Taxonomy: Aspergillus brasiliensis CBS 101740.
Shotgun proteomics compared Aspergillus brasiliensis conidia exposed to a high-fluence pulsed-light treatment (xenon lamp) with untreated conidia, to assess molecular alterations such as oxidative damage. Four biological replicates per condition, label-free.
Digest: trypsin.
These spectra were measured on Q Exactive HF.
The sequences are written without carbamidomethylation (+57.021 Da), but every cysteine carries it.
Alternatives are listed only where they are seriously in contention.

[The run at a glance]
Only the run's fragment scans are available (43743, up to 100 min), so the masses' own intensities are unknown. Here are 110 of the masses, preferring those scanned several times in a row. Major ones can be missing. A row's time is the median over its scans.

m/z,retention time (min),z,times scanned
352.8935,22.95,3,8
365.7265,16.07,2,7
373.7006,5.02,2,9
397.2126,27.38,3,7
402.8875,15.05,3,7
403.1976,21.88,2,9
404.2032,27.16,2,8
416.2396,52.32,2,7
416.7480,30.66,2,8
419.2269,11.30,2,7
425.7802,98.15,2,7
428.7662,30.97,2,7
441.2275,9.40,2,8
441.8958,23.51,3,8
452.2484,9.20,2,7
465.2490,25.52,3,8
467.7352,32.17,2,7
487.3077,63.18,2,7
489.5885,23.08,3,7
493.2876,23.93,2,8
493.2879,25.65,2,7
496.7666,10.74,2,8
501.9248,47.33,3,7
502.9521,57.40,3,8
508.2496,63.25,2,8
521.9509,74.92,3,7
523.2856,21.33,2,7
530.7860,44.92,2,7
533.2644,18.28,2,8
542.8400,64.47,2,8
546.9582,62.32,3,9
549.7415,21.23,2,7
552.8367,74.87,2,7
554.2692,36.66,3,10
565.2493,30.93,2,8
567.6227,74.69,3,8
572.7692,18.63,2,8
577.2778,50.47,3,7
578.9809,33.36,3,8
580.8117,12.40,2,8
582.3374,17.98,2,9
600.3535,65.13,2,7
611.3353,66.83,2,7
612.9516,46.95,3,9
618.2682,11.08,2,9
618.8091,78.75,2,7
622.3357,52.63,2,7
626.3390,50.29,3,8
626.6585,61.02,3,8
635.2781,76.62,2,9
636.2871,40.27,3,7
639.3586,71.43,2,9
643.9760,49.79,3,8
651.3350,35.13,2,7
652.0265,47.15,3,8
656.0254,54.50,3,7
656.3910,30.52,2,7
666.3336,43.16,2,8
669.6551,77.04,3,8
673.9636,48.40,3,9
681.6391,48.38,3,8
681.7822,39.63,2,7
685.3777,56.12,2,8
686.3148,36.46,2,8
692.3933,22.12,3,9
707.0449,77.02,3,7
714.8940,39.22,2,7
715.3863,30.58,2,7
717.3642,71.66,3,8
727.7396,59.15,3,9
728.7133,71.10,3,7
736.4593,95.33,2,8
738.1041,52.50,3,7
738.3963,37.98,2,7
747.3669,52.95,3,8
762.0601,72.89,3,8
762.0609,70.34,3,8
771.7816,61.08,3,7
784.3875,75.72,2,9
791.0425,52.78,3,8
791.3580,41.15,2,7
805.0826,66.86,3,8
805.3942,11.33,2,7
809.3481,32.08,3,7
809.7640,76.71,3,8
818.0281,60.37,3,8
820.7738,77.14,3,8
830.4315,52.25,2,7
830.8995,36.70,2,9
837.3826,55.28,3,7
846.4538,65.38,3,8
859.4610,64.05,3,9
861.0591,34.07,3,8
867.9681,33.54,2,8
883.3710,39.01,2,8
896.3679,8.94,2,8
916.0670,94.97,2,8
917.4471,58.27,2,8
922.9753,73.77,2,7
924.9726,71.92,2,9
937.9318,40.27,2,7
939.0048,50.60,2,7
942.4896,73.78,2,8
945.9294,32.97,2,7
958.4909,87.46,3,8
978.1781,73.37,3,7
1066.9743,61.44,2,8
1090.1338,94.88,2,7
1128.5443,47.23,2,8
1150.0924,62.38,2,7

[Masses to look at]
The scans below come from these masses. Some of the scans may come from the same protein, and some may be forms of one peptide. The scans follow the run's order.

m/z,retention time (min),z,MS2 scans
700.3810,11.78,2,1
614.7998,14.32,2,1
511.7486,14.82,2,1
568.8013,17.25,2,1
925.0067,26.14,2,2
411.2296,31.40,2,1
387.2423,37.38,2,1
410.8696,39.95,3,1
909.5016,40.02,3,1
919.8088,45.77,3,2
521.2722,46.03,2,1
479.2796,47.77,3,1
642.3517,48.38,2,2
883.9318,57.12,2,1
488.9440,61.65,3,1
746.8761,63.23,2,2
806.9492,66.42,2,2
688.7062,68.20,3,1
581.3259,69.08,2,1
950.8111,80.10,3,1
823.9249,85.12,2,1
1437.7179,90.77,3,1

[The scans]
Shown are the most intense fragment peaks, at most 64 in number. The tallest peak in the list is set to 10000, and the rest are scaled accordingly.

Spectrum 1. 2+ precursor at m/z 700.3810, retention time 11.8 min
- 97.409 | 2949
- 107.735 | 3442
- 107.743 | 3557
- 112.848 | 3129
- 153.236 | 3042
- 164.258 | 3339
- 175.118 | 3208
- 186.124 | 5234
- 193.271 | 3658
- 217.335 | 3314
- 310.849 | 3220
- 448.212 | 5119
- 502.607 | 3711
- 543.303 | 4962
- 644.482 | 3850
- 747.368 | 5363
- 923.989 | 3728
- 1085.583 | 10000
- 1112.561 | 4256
What each peak is:
175.118,y1
186.124,b2
448.212,y4
543.303,y10^2+
747.368,y7
1085.583,y10
Sequences that fit:
* GKEPLKLADGSER (confidence 90%)
From: Fumarylacetoacetase (ASPBRDRAFT_25267, A0A1L9V109)

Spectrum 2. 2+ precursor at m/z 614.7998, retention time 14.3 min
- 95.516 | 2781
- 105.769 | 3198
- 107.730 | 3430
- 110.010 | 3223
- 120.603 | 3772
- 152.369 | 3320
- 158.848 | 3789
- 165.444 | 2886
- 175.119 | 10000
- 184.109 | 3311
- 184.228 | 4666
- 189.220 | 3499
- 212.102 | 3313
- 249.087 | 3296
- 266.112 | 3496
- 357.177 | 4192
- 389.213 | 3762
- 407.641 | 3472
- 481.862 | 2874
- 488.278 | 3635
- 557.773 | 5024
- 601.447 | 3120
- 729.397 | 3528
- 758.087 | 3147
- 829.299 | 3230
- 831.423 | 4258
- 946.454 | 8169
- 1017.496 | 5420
What each peak is: none
Sequences that fit: unidentified

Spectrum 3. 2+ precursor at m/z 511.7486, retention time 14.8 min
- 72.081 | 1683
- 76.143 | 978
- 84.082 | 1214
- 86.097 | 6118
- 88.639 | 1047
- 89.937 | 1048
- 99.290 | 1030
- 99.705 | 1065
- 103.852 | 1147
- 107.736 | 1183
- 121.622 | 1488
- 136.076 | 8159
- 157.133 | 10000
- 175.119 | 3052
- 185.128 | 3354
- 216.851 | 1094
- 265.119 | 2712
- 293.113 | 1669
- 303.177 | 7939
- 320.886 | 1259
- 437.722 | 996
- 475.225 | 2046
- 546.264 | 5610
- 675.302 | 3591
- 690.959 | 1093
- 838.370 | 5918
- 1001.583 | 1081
What each peak is:
86.097,immonium L/I
136.076,immonium Y
157.133,a2
175.119,y1
185.128,b2
265.119,y5-17^2+
293.113,int. YE
303.177,y2
475.225,y4
546.264,y5
675.302,y6
838.370,y7
Sequences that fit:
* AIYEAGDQR (confidence 99%)
From: Uncharacterized protein (ASPBRDRAFT_115268, A0A1L9V025)

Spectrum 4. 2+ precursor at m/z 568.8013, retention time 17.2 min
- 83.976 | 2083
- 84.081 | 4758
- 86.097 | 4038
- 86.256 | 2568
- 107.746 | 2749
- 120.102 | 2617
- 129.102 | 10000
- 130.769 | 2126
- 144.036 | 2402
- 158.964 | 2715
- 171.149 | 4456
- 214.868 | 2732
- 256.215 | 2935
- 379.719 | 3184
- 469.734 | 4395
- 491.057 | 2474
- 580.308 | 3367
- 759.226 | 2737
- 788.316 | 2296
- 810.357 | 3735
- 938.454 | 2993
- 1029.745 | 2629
What each peak is:
84.081,immonium K-17
86.097,immonium L/I
171.149,a2
469.734,y7^2+
580.308,y4
810.357,y6
938.454,y7
Sequences that fit:
* VVKDDYELR (confidence 90%)
From: Xaa-Pro aminopeptidase (ASPBRDRAFT_52433, A0A1L9URA7)

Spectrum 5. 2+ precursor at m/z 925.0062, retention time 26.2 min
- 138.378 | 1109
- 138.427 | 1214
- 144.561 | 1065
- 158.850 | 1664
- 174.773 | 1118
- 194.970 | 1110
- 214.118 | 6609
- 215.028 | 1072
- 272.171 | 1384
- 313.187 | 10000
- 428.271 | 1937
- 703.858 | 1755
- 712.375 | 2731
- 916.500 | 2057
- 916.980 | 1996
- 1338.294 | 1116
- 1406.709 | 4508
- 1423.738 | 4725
What each peak is:
214.118,b2
272.171,y2
313.187,b3
428.271,y3
703.858,y12-17^2+
712.375,y12^2+
1406.709,y12-17
1423.738,y12
Sequences that fit:
* VNVIPVSQQQAQERPR (confidence 90%)
From: 40S ribosomal protein S17 (ASPBRDRAFT_55138, A0A1L9UJK7)

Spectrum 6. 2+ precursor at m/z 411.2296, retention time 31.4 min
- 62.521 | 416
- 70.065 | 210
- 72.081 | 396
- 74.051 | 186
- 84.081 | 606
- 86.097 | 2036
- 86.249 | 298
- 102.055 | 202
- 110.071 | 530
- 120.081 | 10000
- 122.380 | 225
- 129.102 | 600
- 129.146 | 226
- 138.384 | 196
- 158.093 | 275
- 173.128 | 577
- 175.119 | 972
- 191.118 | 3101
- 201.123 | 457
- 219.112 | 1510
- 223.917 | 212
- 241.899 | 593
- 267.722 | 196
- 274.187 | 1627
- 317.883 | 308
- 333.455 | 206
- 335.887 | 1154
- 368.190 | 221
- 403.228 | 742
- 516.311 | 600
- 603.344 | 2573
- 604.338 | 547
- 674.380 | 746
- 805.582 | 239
What each peak is:
72.081,immonium V
86.097,immonium L/I
102.055,immonium E
120.081,immonium F
158.093,y1-17
173.128,int. SI-28
175.119,y1
191.118,a2
201.123,int. SI
219.112,b2
274.187,y2
403.228,y3
516.311,y4
603.344,y5
674.380,y6
Sequences that fit:
* FASIEVR (confidence 99%)
From: UDP-N-acetylglucosamine diphosphorylase (ASPBRDRAFT_48891, A0A1L9U4I9)

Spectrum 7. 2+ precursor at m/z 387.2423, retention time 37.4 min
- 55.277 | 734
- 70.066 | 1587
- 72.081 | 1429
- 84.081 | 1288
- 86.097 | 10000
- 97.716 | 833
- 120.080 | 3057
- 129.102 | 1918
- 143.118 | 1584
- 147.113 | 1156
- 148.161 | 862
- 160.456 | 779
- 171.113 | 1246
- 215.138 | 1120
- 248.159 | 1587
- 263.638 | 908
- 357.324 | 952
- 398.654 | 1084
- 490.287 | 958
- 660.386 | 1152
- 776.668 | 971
What each peak is:
84.081,immonium K-17
86.097,immonium L/I
129.102,y1-18
143.118,a2
147.113,y1
171.113,b2
215.138,int. LT
248.159,y2
490.287,y4
660.386,y6
Sequences that fit:
* LGIELTK (confidence 98%)
From: ribose-phosphate diphosphokinase (ASPBRDRAFT_43843, A0A1L9UH04)

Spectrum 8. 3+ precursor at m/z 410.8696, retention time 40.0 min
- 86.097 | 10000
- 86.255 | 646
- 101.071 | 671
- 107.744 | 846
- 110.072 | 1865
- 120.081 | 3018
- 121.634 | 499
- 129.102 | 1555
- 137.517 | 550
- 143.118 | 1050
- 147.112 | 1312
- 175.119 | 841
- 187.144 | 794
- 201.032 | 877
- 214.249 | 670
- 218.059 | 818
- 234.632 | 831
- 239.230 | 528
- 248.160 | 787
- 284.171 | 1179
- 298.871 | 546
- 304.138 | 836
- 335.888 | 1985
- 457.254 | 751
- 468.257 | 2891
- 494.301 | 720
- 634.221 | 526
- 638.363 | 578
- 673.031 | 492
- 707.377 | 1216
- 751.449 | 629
What each peak is:
86.097,immonium L/I
110.072,immonium H
120.081,immonium F
129.102,y1-18
147.112,y1
218.059,b2
234.632,y4^2+
284.171,y2
468.257,y4
638.363,y6
751.449,y7
Sequences that fit:
* GCFDIGLPSHK (confidence 99%)
From: UDP-N-acetylglucosamine diphosphorylase (ASPBRDRAFT_48891, A0A1L9U4I9)

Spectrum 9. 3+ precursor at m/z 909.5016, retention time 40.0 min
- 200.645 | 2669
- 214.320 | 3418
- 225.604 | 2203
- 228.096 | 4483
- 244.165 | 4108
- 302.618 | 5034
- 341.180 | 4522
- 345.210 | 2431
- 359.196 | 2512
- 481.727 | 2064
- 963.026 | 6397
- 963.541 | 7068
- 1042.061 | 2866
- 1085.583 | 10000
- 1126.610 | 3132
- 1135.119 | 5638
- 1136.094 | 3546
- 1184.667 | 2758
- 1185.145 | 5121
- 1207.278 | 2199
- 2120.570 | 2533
What each peak is:
228.096,b3-18
244.165,y2
341.180,b4-18
345.210,y3
359.196,b4
963.026,y18^2+
1042.061,y20^2+
1085.583,y21^2+
1126.610,y22-17^2+
1135.119,y22^2+
1184.667,y23^2+
Sequences that fit:
* ASSIVVSGTPIHRPNGQILANPTATPK (confidence 90%)
From: Fumarylacetoacetase (ASPBRDRAFT_25267, A0A1L9V109)

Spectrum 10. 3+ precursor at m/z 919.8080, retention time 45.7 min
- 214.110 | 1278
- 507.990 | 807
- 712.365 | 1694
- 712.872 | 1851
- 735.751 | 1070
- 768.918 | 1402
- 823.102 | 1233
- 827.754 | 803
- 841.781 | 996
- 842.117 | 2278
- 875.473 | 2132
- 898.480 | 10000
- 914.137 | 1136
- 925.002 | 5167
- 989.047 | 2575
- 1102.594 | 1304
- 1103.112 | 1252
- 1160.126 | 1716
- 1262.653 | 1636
What each peak is:
712.365,y12^2+
712.872,y12^2+ M+1
768.918,y13^2+
841.781,y22^3+
842.117,y22^3+ M+1
875.473,y15^2+
914.137,p-17^3+
925.002,y16^2+
989.047,y17^2+
1160.126,y20^2+
Sequences that fit:
* SM[+15.9949]GFDNLKVNVIPVSQQQAQERPR (confidence 90%)
From: 40S ribosomal protein S17 (ASPBRDRAFT_55138, A0A1L9UJK7)

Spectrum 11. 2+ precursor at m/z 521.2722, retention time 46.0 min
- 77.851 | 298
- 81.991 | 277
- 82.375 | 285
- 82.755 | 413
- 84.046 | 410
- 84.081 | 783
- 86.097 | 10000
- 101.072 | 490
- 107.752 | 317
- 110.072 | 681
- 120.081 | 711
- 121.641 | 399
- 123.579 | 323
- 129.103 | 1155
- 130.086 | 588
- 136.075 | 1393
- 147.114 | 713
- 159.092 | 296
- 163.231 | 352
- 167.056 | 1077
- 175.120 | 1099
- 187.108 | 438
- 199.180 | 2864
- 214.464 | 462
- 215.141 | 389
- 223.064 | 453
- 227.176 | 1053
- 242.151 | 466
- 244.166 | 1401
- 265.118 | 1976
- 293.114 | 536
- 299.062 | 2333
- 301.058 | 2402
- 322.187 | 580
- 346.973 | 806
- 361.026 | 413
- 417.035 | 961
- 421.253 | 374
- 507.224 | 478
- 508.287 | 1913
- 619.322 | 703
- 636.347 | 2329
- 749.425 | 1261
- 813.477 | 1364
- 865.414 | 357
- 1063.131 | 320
What each peak is:
84.046,immonium E-18
86.097,immonium L/I
101.072,immonium Q
120.081,immonium F
136.075,immonium Y
175.120,y1
187.108,int. SV
242.151,int. IQ
265.118,a2
293.114,b2
322.187,y2
421.253,y3
508.287,y4
619.322,y5-17
636.347,y5
749.425,y6
Sequences that fit:
* EYIQSVFR (confidence 99%)
From: Fumarylacetoacetase (ASPBRDRAFT_25267, A0A1L9V109)

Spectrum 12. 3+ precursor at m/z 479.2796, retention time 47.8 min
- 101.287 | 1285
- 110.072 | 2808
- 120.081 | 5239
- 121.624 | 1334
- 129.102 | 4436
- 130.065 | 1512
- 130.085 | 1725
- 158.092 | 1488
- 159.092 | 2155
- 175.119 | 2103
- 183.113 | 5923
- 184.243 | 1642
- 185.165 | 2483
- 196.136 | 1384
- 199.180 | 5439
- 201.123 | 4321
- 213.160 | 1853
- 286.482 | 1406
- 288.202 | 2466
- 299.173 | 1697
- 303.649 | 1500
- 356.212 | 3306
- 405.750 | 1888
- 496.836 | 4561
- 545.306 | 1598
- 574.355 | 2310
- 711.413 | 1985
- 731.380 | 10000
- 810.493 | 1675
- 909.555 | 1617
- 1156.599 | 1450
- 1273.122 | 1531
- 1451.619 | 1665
What each peak is:
110.072,immonium H
129.102,y1-18
130.085,y1-17
201.123,a2
299.173,int. NAI
356.212,y7^2+
405.750,y8^2+
574.355,y6
711.413,y7
810.493,y8
909.555,y9
Sequences that fit:
* EVNAIVVHGILSGK (confidence 90%)
From: ribose-phosphate diphosphokinase (ASPBRDRAFT_43843, A0A1L9UH04)

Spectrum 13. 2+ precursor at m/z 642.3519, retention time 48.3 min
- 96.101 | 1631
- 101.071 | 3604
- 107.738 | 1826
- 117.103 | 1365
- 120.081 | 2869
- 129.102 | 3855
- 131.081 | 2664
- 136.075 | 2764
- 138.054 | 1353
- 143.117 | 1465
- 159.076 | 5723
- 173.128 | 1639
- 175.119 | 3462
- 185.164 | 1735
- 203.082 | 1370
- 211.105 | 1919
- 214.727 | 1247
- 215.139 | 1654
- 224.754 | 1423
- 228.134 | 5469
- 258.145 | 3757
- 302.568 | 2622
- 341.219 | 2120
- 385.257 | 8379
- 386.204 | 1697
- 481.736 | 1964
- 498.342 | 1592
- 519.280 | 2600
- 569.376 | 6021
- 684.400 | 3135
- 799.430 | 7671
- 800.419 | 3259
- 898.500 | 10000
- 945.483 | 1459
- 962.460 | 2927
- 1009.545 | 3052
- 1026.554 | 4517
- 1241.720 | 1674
What each peak is:
101.071,immonium Q
131.081,a2
159.076,b2
175.119,y1
228.134,int. VQ
258.145,b3
385.257,y3
386.204,b4
498.342,y4
569.376,y5
684.400,y6
799.430,y7
898.500,y8
1026.554,y9
Sequences that fit:
* SAVQVDDAIPIR (confidence 99%)
From: Coatomer subunit beta (ASPBRDRAFT_174744, A0A1L9UQ15)

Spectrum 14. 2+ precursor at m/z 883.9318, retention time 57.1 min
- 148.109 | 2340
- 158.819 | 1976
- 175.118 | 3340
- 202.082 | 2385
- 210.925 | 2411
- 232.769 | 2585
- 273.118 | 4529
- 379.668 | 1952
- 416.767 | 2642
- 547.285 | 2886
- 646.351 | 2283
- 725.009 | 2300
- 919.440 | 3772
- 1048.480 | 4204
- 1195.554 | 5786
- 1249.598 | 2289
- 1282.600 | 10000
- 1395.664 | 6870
What each peak is:
175.118,y1
202.082,b3
273.118,b4
547.285,y5
646.351,y6
919.440,y9
1048.480,y10
1195.554,y11
1282.600,y12
1395.664,y13
Sequences that fit:
* GSGAVLSFETGDVGVSER (confidence 99%)
From: Cystathionine beta-lyase (ASPBRDRAFT_49867, A0A1L9UZ70)

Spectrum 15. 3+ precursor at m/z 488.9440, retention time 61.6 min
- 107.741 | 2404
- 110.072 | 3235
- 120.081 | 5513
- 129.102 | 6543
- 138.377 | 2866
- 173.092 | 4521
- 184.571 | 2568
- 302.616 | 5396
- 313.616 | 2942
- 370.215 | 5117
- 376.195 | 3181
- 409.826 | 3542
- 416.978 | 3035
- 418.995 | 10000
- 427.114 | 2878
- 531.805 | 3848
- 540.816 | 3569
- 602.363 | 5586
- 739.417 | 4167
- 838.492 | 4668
What each peak is:
110.072,immonium H
173.092,a2
370.215,y6^2+
376.195,y3
531.805,y9-18^2+
540.816,y9^2+
602.363,y5
739.417,y6
838.492,y7
Sequences that fit:
* EAALEIVHLINSR (confidence 90%)
From: VHS domain-containing protein (ASPBRDRAFT_197392, A0A1L9UGE6)

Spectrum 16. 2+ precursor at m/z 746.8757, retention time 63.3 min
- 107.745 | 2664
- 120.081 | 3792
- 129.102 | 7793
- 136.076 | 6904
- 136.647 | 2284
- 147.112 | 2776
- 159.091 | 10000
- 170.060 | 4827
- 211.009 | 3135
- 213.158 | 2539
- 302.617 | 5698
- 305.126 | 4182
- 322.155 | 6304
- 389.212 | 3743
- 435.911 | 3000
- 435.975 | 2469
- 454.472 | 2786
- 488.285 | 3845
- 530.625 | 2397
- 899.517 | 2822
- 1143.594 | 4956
What each peak is:
129.102,y1-18
136.076,immonium Y
147.112,y1
159.091,immonium W
213.158,int. LV
322.155,a2
389.212,y4
488.285,y5
899.517,y9
1143.594,y11
Sequences that fit:
* WYDEGLQLVAGNK (confidence 90%)
From: UDP-N-acetylglucosamine diphosphorylase (ASPBRDRAFT_48891, A0A1L9U4I9)

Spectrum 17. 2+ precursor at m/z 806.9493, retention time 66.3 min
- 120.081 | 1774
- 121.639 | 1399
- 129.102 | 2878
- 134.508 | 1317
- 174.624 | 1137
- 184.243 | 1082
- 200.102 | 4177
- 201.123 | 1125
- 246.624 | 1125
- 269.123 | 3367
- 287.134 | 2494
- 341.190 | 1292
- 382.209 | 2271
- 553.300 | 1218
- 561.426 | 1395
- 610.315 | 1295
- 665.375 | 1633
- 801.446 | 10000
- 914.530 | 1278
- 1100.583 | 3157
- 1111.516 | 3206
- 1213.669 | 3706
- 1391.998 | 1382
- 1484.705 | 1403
What each peak is:
129.102,y1-18
200.102,b2
201.123,int. SI
269.123,b3-18
287.134,b3
382.209,b4-18
610.315,b6-18
801.446,y8
914.530,y9
1100.583,y11
1213.669,y12
Sequences that fit:
* AQSIIDALPGNSLVSK (confidence 90%)
From: ATP synthase subunit 4 (ASPBRDRAFT_54978, A0A1L9UJ08)

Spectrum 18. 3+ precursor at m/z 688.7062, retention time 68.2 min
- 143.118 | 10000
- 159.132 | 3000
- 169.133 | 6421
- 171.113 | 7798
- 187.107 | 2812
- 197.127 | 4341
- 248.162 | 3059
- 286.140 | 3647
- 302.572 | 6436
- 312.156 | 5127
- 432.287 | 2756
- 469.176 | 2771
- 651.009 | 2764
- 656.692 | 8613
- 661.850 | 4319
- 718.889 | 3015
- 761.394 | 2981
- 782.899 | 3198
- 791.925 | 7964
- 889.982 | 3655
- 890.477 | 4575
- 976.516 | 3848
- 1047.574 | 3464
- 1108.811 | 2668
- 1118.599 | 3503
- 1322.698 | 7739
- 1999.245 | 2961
What each peak is:
143.118,a2
169.133,int. PV-28
171.113,b2
197.127,int. PV
248.162,y2
286.140,b3
312.156,int. DPV
432.287,y4
661.850,y13^2+
761.394,y7
791.925,y15^2+
889.982,y17^2+
890.477,y17^2+ M+1
976.516,y9
1047.574,y10
1118.599,y11
1322.698,y13
Sequences that fit:
* VADPVFIGFAASKDVDIATK (confidence 99%)
From: UDP-N-acetylglucosamine diphosphorylase (ASPBRDRAFT_48891, A0A1L9U4I9)

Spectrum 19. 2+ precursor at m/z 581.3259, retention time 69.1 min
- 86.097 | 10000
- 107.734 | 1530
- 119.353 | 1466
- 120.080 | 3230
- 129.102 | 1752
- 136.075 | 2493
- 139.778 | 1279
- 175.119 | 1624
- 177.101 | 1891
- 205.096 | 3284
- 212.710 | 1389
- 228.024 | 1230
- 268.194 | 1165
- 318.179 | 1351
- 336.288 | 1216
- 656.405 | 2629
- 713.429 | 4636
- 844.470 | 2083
What each peak is:
86.097,immonium L/I
120.080,immonium F
175.119,y1
177.101,a2
205.096,b2
318.179,b3
656.405,y6
713.429,y7
844.470,y8
Sequences that fit:
* GFLMGPSLALR (confidence 99%)
From: adenine phosphoribosyltransferase (ASPBRDRAFT_137653, A0A1L9U4L1)

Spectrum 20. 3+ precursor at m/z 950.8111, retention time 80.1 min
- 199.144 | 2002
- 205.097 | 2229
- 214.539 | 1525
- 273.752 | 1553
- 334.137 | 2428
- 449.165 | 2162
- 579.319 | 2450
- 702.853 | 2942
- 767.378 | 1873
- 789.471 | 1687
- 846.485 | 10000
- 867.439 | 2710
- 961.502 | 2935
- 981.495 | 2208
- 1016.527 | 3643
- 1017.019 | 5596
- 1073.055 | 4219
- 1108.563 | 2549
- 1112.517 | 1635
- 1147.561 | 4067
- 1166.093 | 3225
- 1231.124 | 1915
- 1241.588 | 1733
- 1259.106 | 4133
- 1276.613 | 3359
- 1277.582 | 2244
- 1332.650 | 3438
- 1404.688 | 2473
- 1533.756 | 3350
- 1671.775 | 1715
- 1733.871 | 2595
What each peak is:
205.097,int. FG
334.137,int. FGE
449.165,int. FGED
579.319,y5
702.853,y13^2+
767.378,y14^2+
789.471,y7
846.485,y8
867.439,y16^2+
961.502,y9
1016.527,y19^2+
1073.055,y20^2+
1108.563,y21^2+
1147.561,y11
1166.093,y22^2+
1259.106,y24^2+
1276.613,y12
1332.650,y25^2+
1404.688,y13
1533.756,y14
1733.871,y16
Sequences that fit:
* SVFGEDALANLSIEKEGEDGPITGFVR (confidence 99%)
From: Coatomer subunit beta (ASPBRDRAFT_174744, A0A1L9UQ15)

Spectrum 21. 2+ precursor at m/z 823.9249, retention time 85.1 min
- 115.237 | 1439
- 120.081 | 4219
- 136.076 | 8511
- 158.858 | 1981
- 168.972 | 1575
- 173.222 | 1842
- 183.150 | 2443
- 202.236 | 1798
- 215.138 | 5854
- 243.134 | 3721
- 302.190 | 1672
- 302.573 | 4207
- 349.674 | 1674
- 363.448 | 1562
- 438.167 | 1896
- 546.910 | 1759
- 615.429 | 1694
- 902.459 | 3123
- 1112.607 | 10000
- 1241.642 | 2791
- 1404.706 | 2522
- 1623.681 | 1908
What each peak is:
136.076,immonium Y
215.138,a2
243.134,b2
902.459,y7
1112.607,y9
1241.642,y10
1404.706,y11
Sequences that fit:
* ELYEPLWDELLAR (confidence 90%)
From: AB hydrolase-1 domain-containing protein (ASPBRDRAFT_49388, A0A1L9U2L4)

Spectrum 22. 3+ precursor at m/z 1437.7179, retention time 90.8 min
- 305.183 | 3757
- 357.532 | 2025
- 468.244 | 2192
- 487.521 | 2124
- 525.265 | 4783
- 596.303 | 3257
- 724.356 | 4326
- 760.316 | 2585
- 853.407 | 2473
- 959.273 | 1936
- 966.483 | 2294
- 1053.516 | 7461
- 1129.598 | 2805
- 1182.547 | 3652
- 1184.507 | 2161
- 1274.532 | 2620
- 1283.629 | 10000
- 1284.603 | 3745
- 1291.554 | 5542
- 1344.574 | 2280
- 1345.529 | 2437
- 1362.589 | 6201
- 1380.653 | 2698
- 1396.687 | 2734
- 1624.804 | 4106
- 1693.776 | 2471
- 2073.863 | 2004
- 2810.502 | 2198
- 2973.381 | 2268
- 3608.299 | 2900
What each peak is: none
Sequences that fit: unassigned

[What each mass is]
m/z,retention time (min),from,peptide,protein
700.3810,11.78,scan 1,GKEPLKLADGSER,Fumarylacetoacetase (A0A1L9V109)
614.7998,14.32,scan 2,not assigned,-
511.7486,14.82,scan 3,AIYEAGDQR,Uncharacterized protein (A0A1L9V025)
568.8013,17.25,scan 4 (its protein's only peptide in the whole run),VVKDDYELR,Xaa-Pro aminopeptidase (A0A1L9URA7) (rests on one peptide)
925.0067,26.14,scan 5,VNVIPVSQQQAQERPR,40S ribosomal protein S17 (A0A1L9UJK7)
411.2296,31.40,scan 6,FASIEVR,UDP-N-acetylglucosamine diphosphorylase (A0A1L9U4I9)
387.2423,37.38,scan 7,LGIELTK,ribose-phosphate diphosphokinase (A0A1L9UH04)
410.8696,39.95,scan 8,GCFDIGLPSHK,UDP-N-acetylglucosamine diphosphorylase (A0A1L9U4I9)
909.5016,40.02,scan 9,ASSIVVSGTPIHRPNGQILANPTATPK,Fumarylacetoacetase (A0A1L9V109)
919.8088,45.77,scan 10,SM[+15.9949]GFDNLKVNVIPVSQQQAQERPR,40S ribosomal protein S17 (A0A1L9UJK7)
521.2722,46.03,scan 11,EYIQSVFR,Fumarylacetoacetase (A0A1L9V109)
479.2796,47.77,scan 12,EVNAIVVHGILSGK,ribose-phosphate diphosphokinase (A0A1L9UH04)
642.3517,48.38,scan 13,SAVQVDDAIPIR,Coatomer subunit beta (A0A1L9UQ15)
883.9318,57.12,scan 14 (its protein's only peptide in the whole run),GSGAVLSFETGDVGVSER,Cystathionine beta-lyase (A0A1L9UZ70) (rests on one peptide)
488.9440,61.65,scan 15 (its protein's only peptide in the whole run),EAALEIVHLINSR,VHS domain-containing protein (A0A1L9UGE6) (rests on one peptide)
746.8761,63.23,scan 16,WYDEGLQLVAGNK,UDP-N-acetylglucosamine diphosphorylase (A0A1L9U4I9)
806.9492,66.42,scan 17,AQSIIDALPGNSLVSK,ATP synthase subunit 4 (A0A1L9UJ08)
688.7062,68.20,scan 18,VADPVFIGFAASKDVDIATK,UDP-N-acetylglucosamine diphosphorylase (A0A1L9U4I9)
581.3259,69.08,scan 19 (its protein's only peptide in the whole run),GFLMGPSLALR,adenine phosphoribosyltransferase (A0A1L9U4L1) (rests on one peptide)
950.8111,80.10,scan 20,SVFGEDALANLSIEKEGEDGPITGFVR,Coatomer subunit beta (A0A1L9UQ15)
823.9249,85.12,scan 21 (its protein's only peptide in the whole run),ELYEPLWDELLAR,AB hydrolase-1 domain-containing protein (A0A1L9U2L4) (rests on one peptide)
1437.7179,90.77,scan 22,not assigned,-

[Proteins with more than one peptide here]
- Scans 1, 9 and 11: 3 peptides of Fumarylacetoacetase (ASPBRDRAFT_25267, A0A1L9V109). These scans cover residues 87-94, 170-196 and 380-392 of its 431 residues.
- Scans 5 and 10: 2 peptides of 40S ribosomal protein S17 (ASPBRDRAFT_55138, A0A1L9UJK7). These scans cover residues 154-177 of its 180 residues.
- Scans 6, 8, 16 and 18: 4 peptides of UDP-N-acetylglucosamine diphosphorylase (ASPBRDRAFT_48891, A0A1L9U4I9). These scans cover residues 114-126, 147-157, 283-302 and 420-426 of its 507 residues.
- Scans 7 and 12: 2 peptides of ribose-phosphate diphosphokinase (ASPBRDRAFT_43843, A0A1L9UH04). These scans cover residues 25-31 and 245-258 of its 320 residues.
- Scans 13 and 20: 2 peptides of Coatomer subunit beta (ASPBRDRAFT_174744, A0A1L9UQ15). These scans cover residues 675-686 and 906-932 of its 955 residues.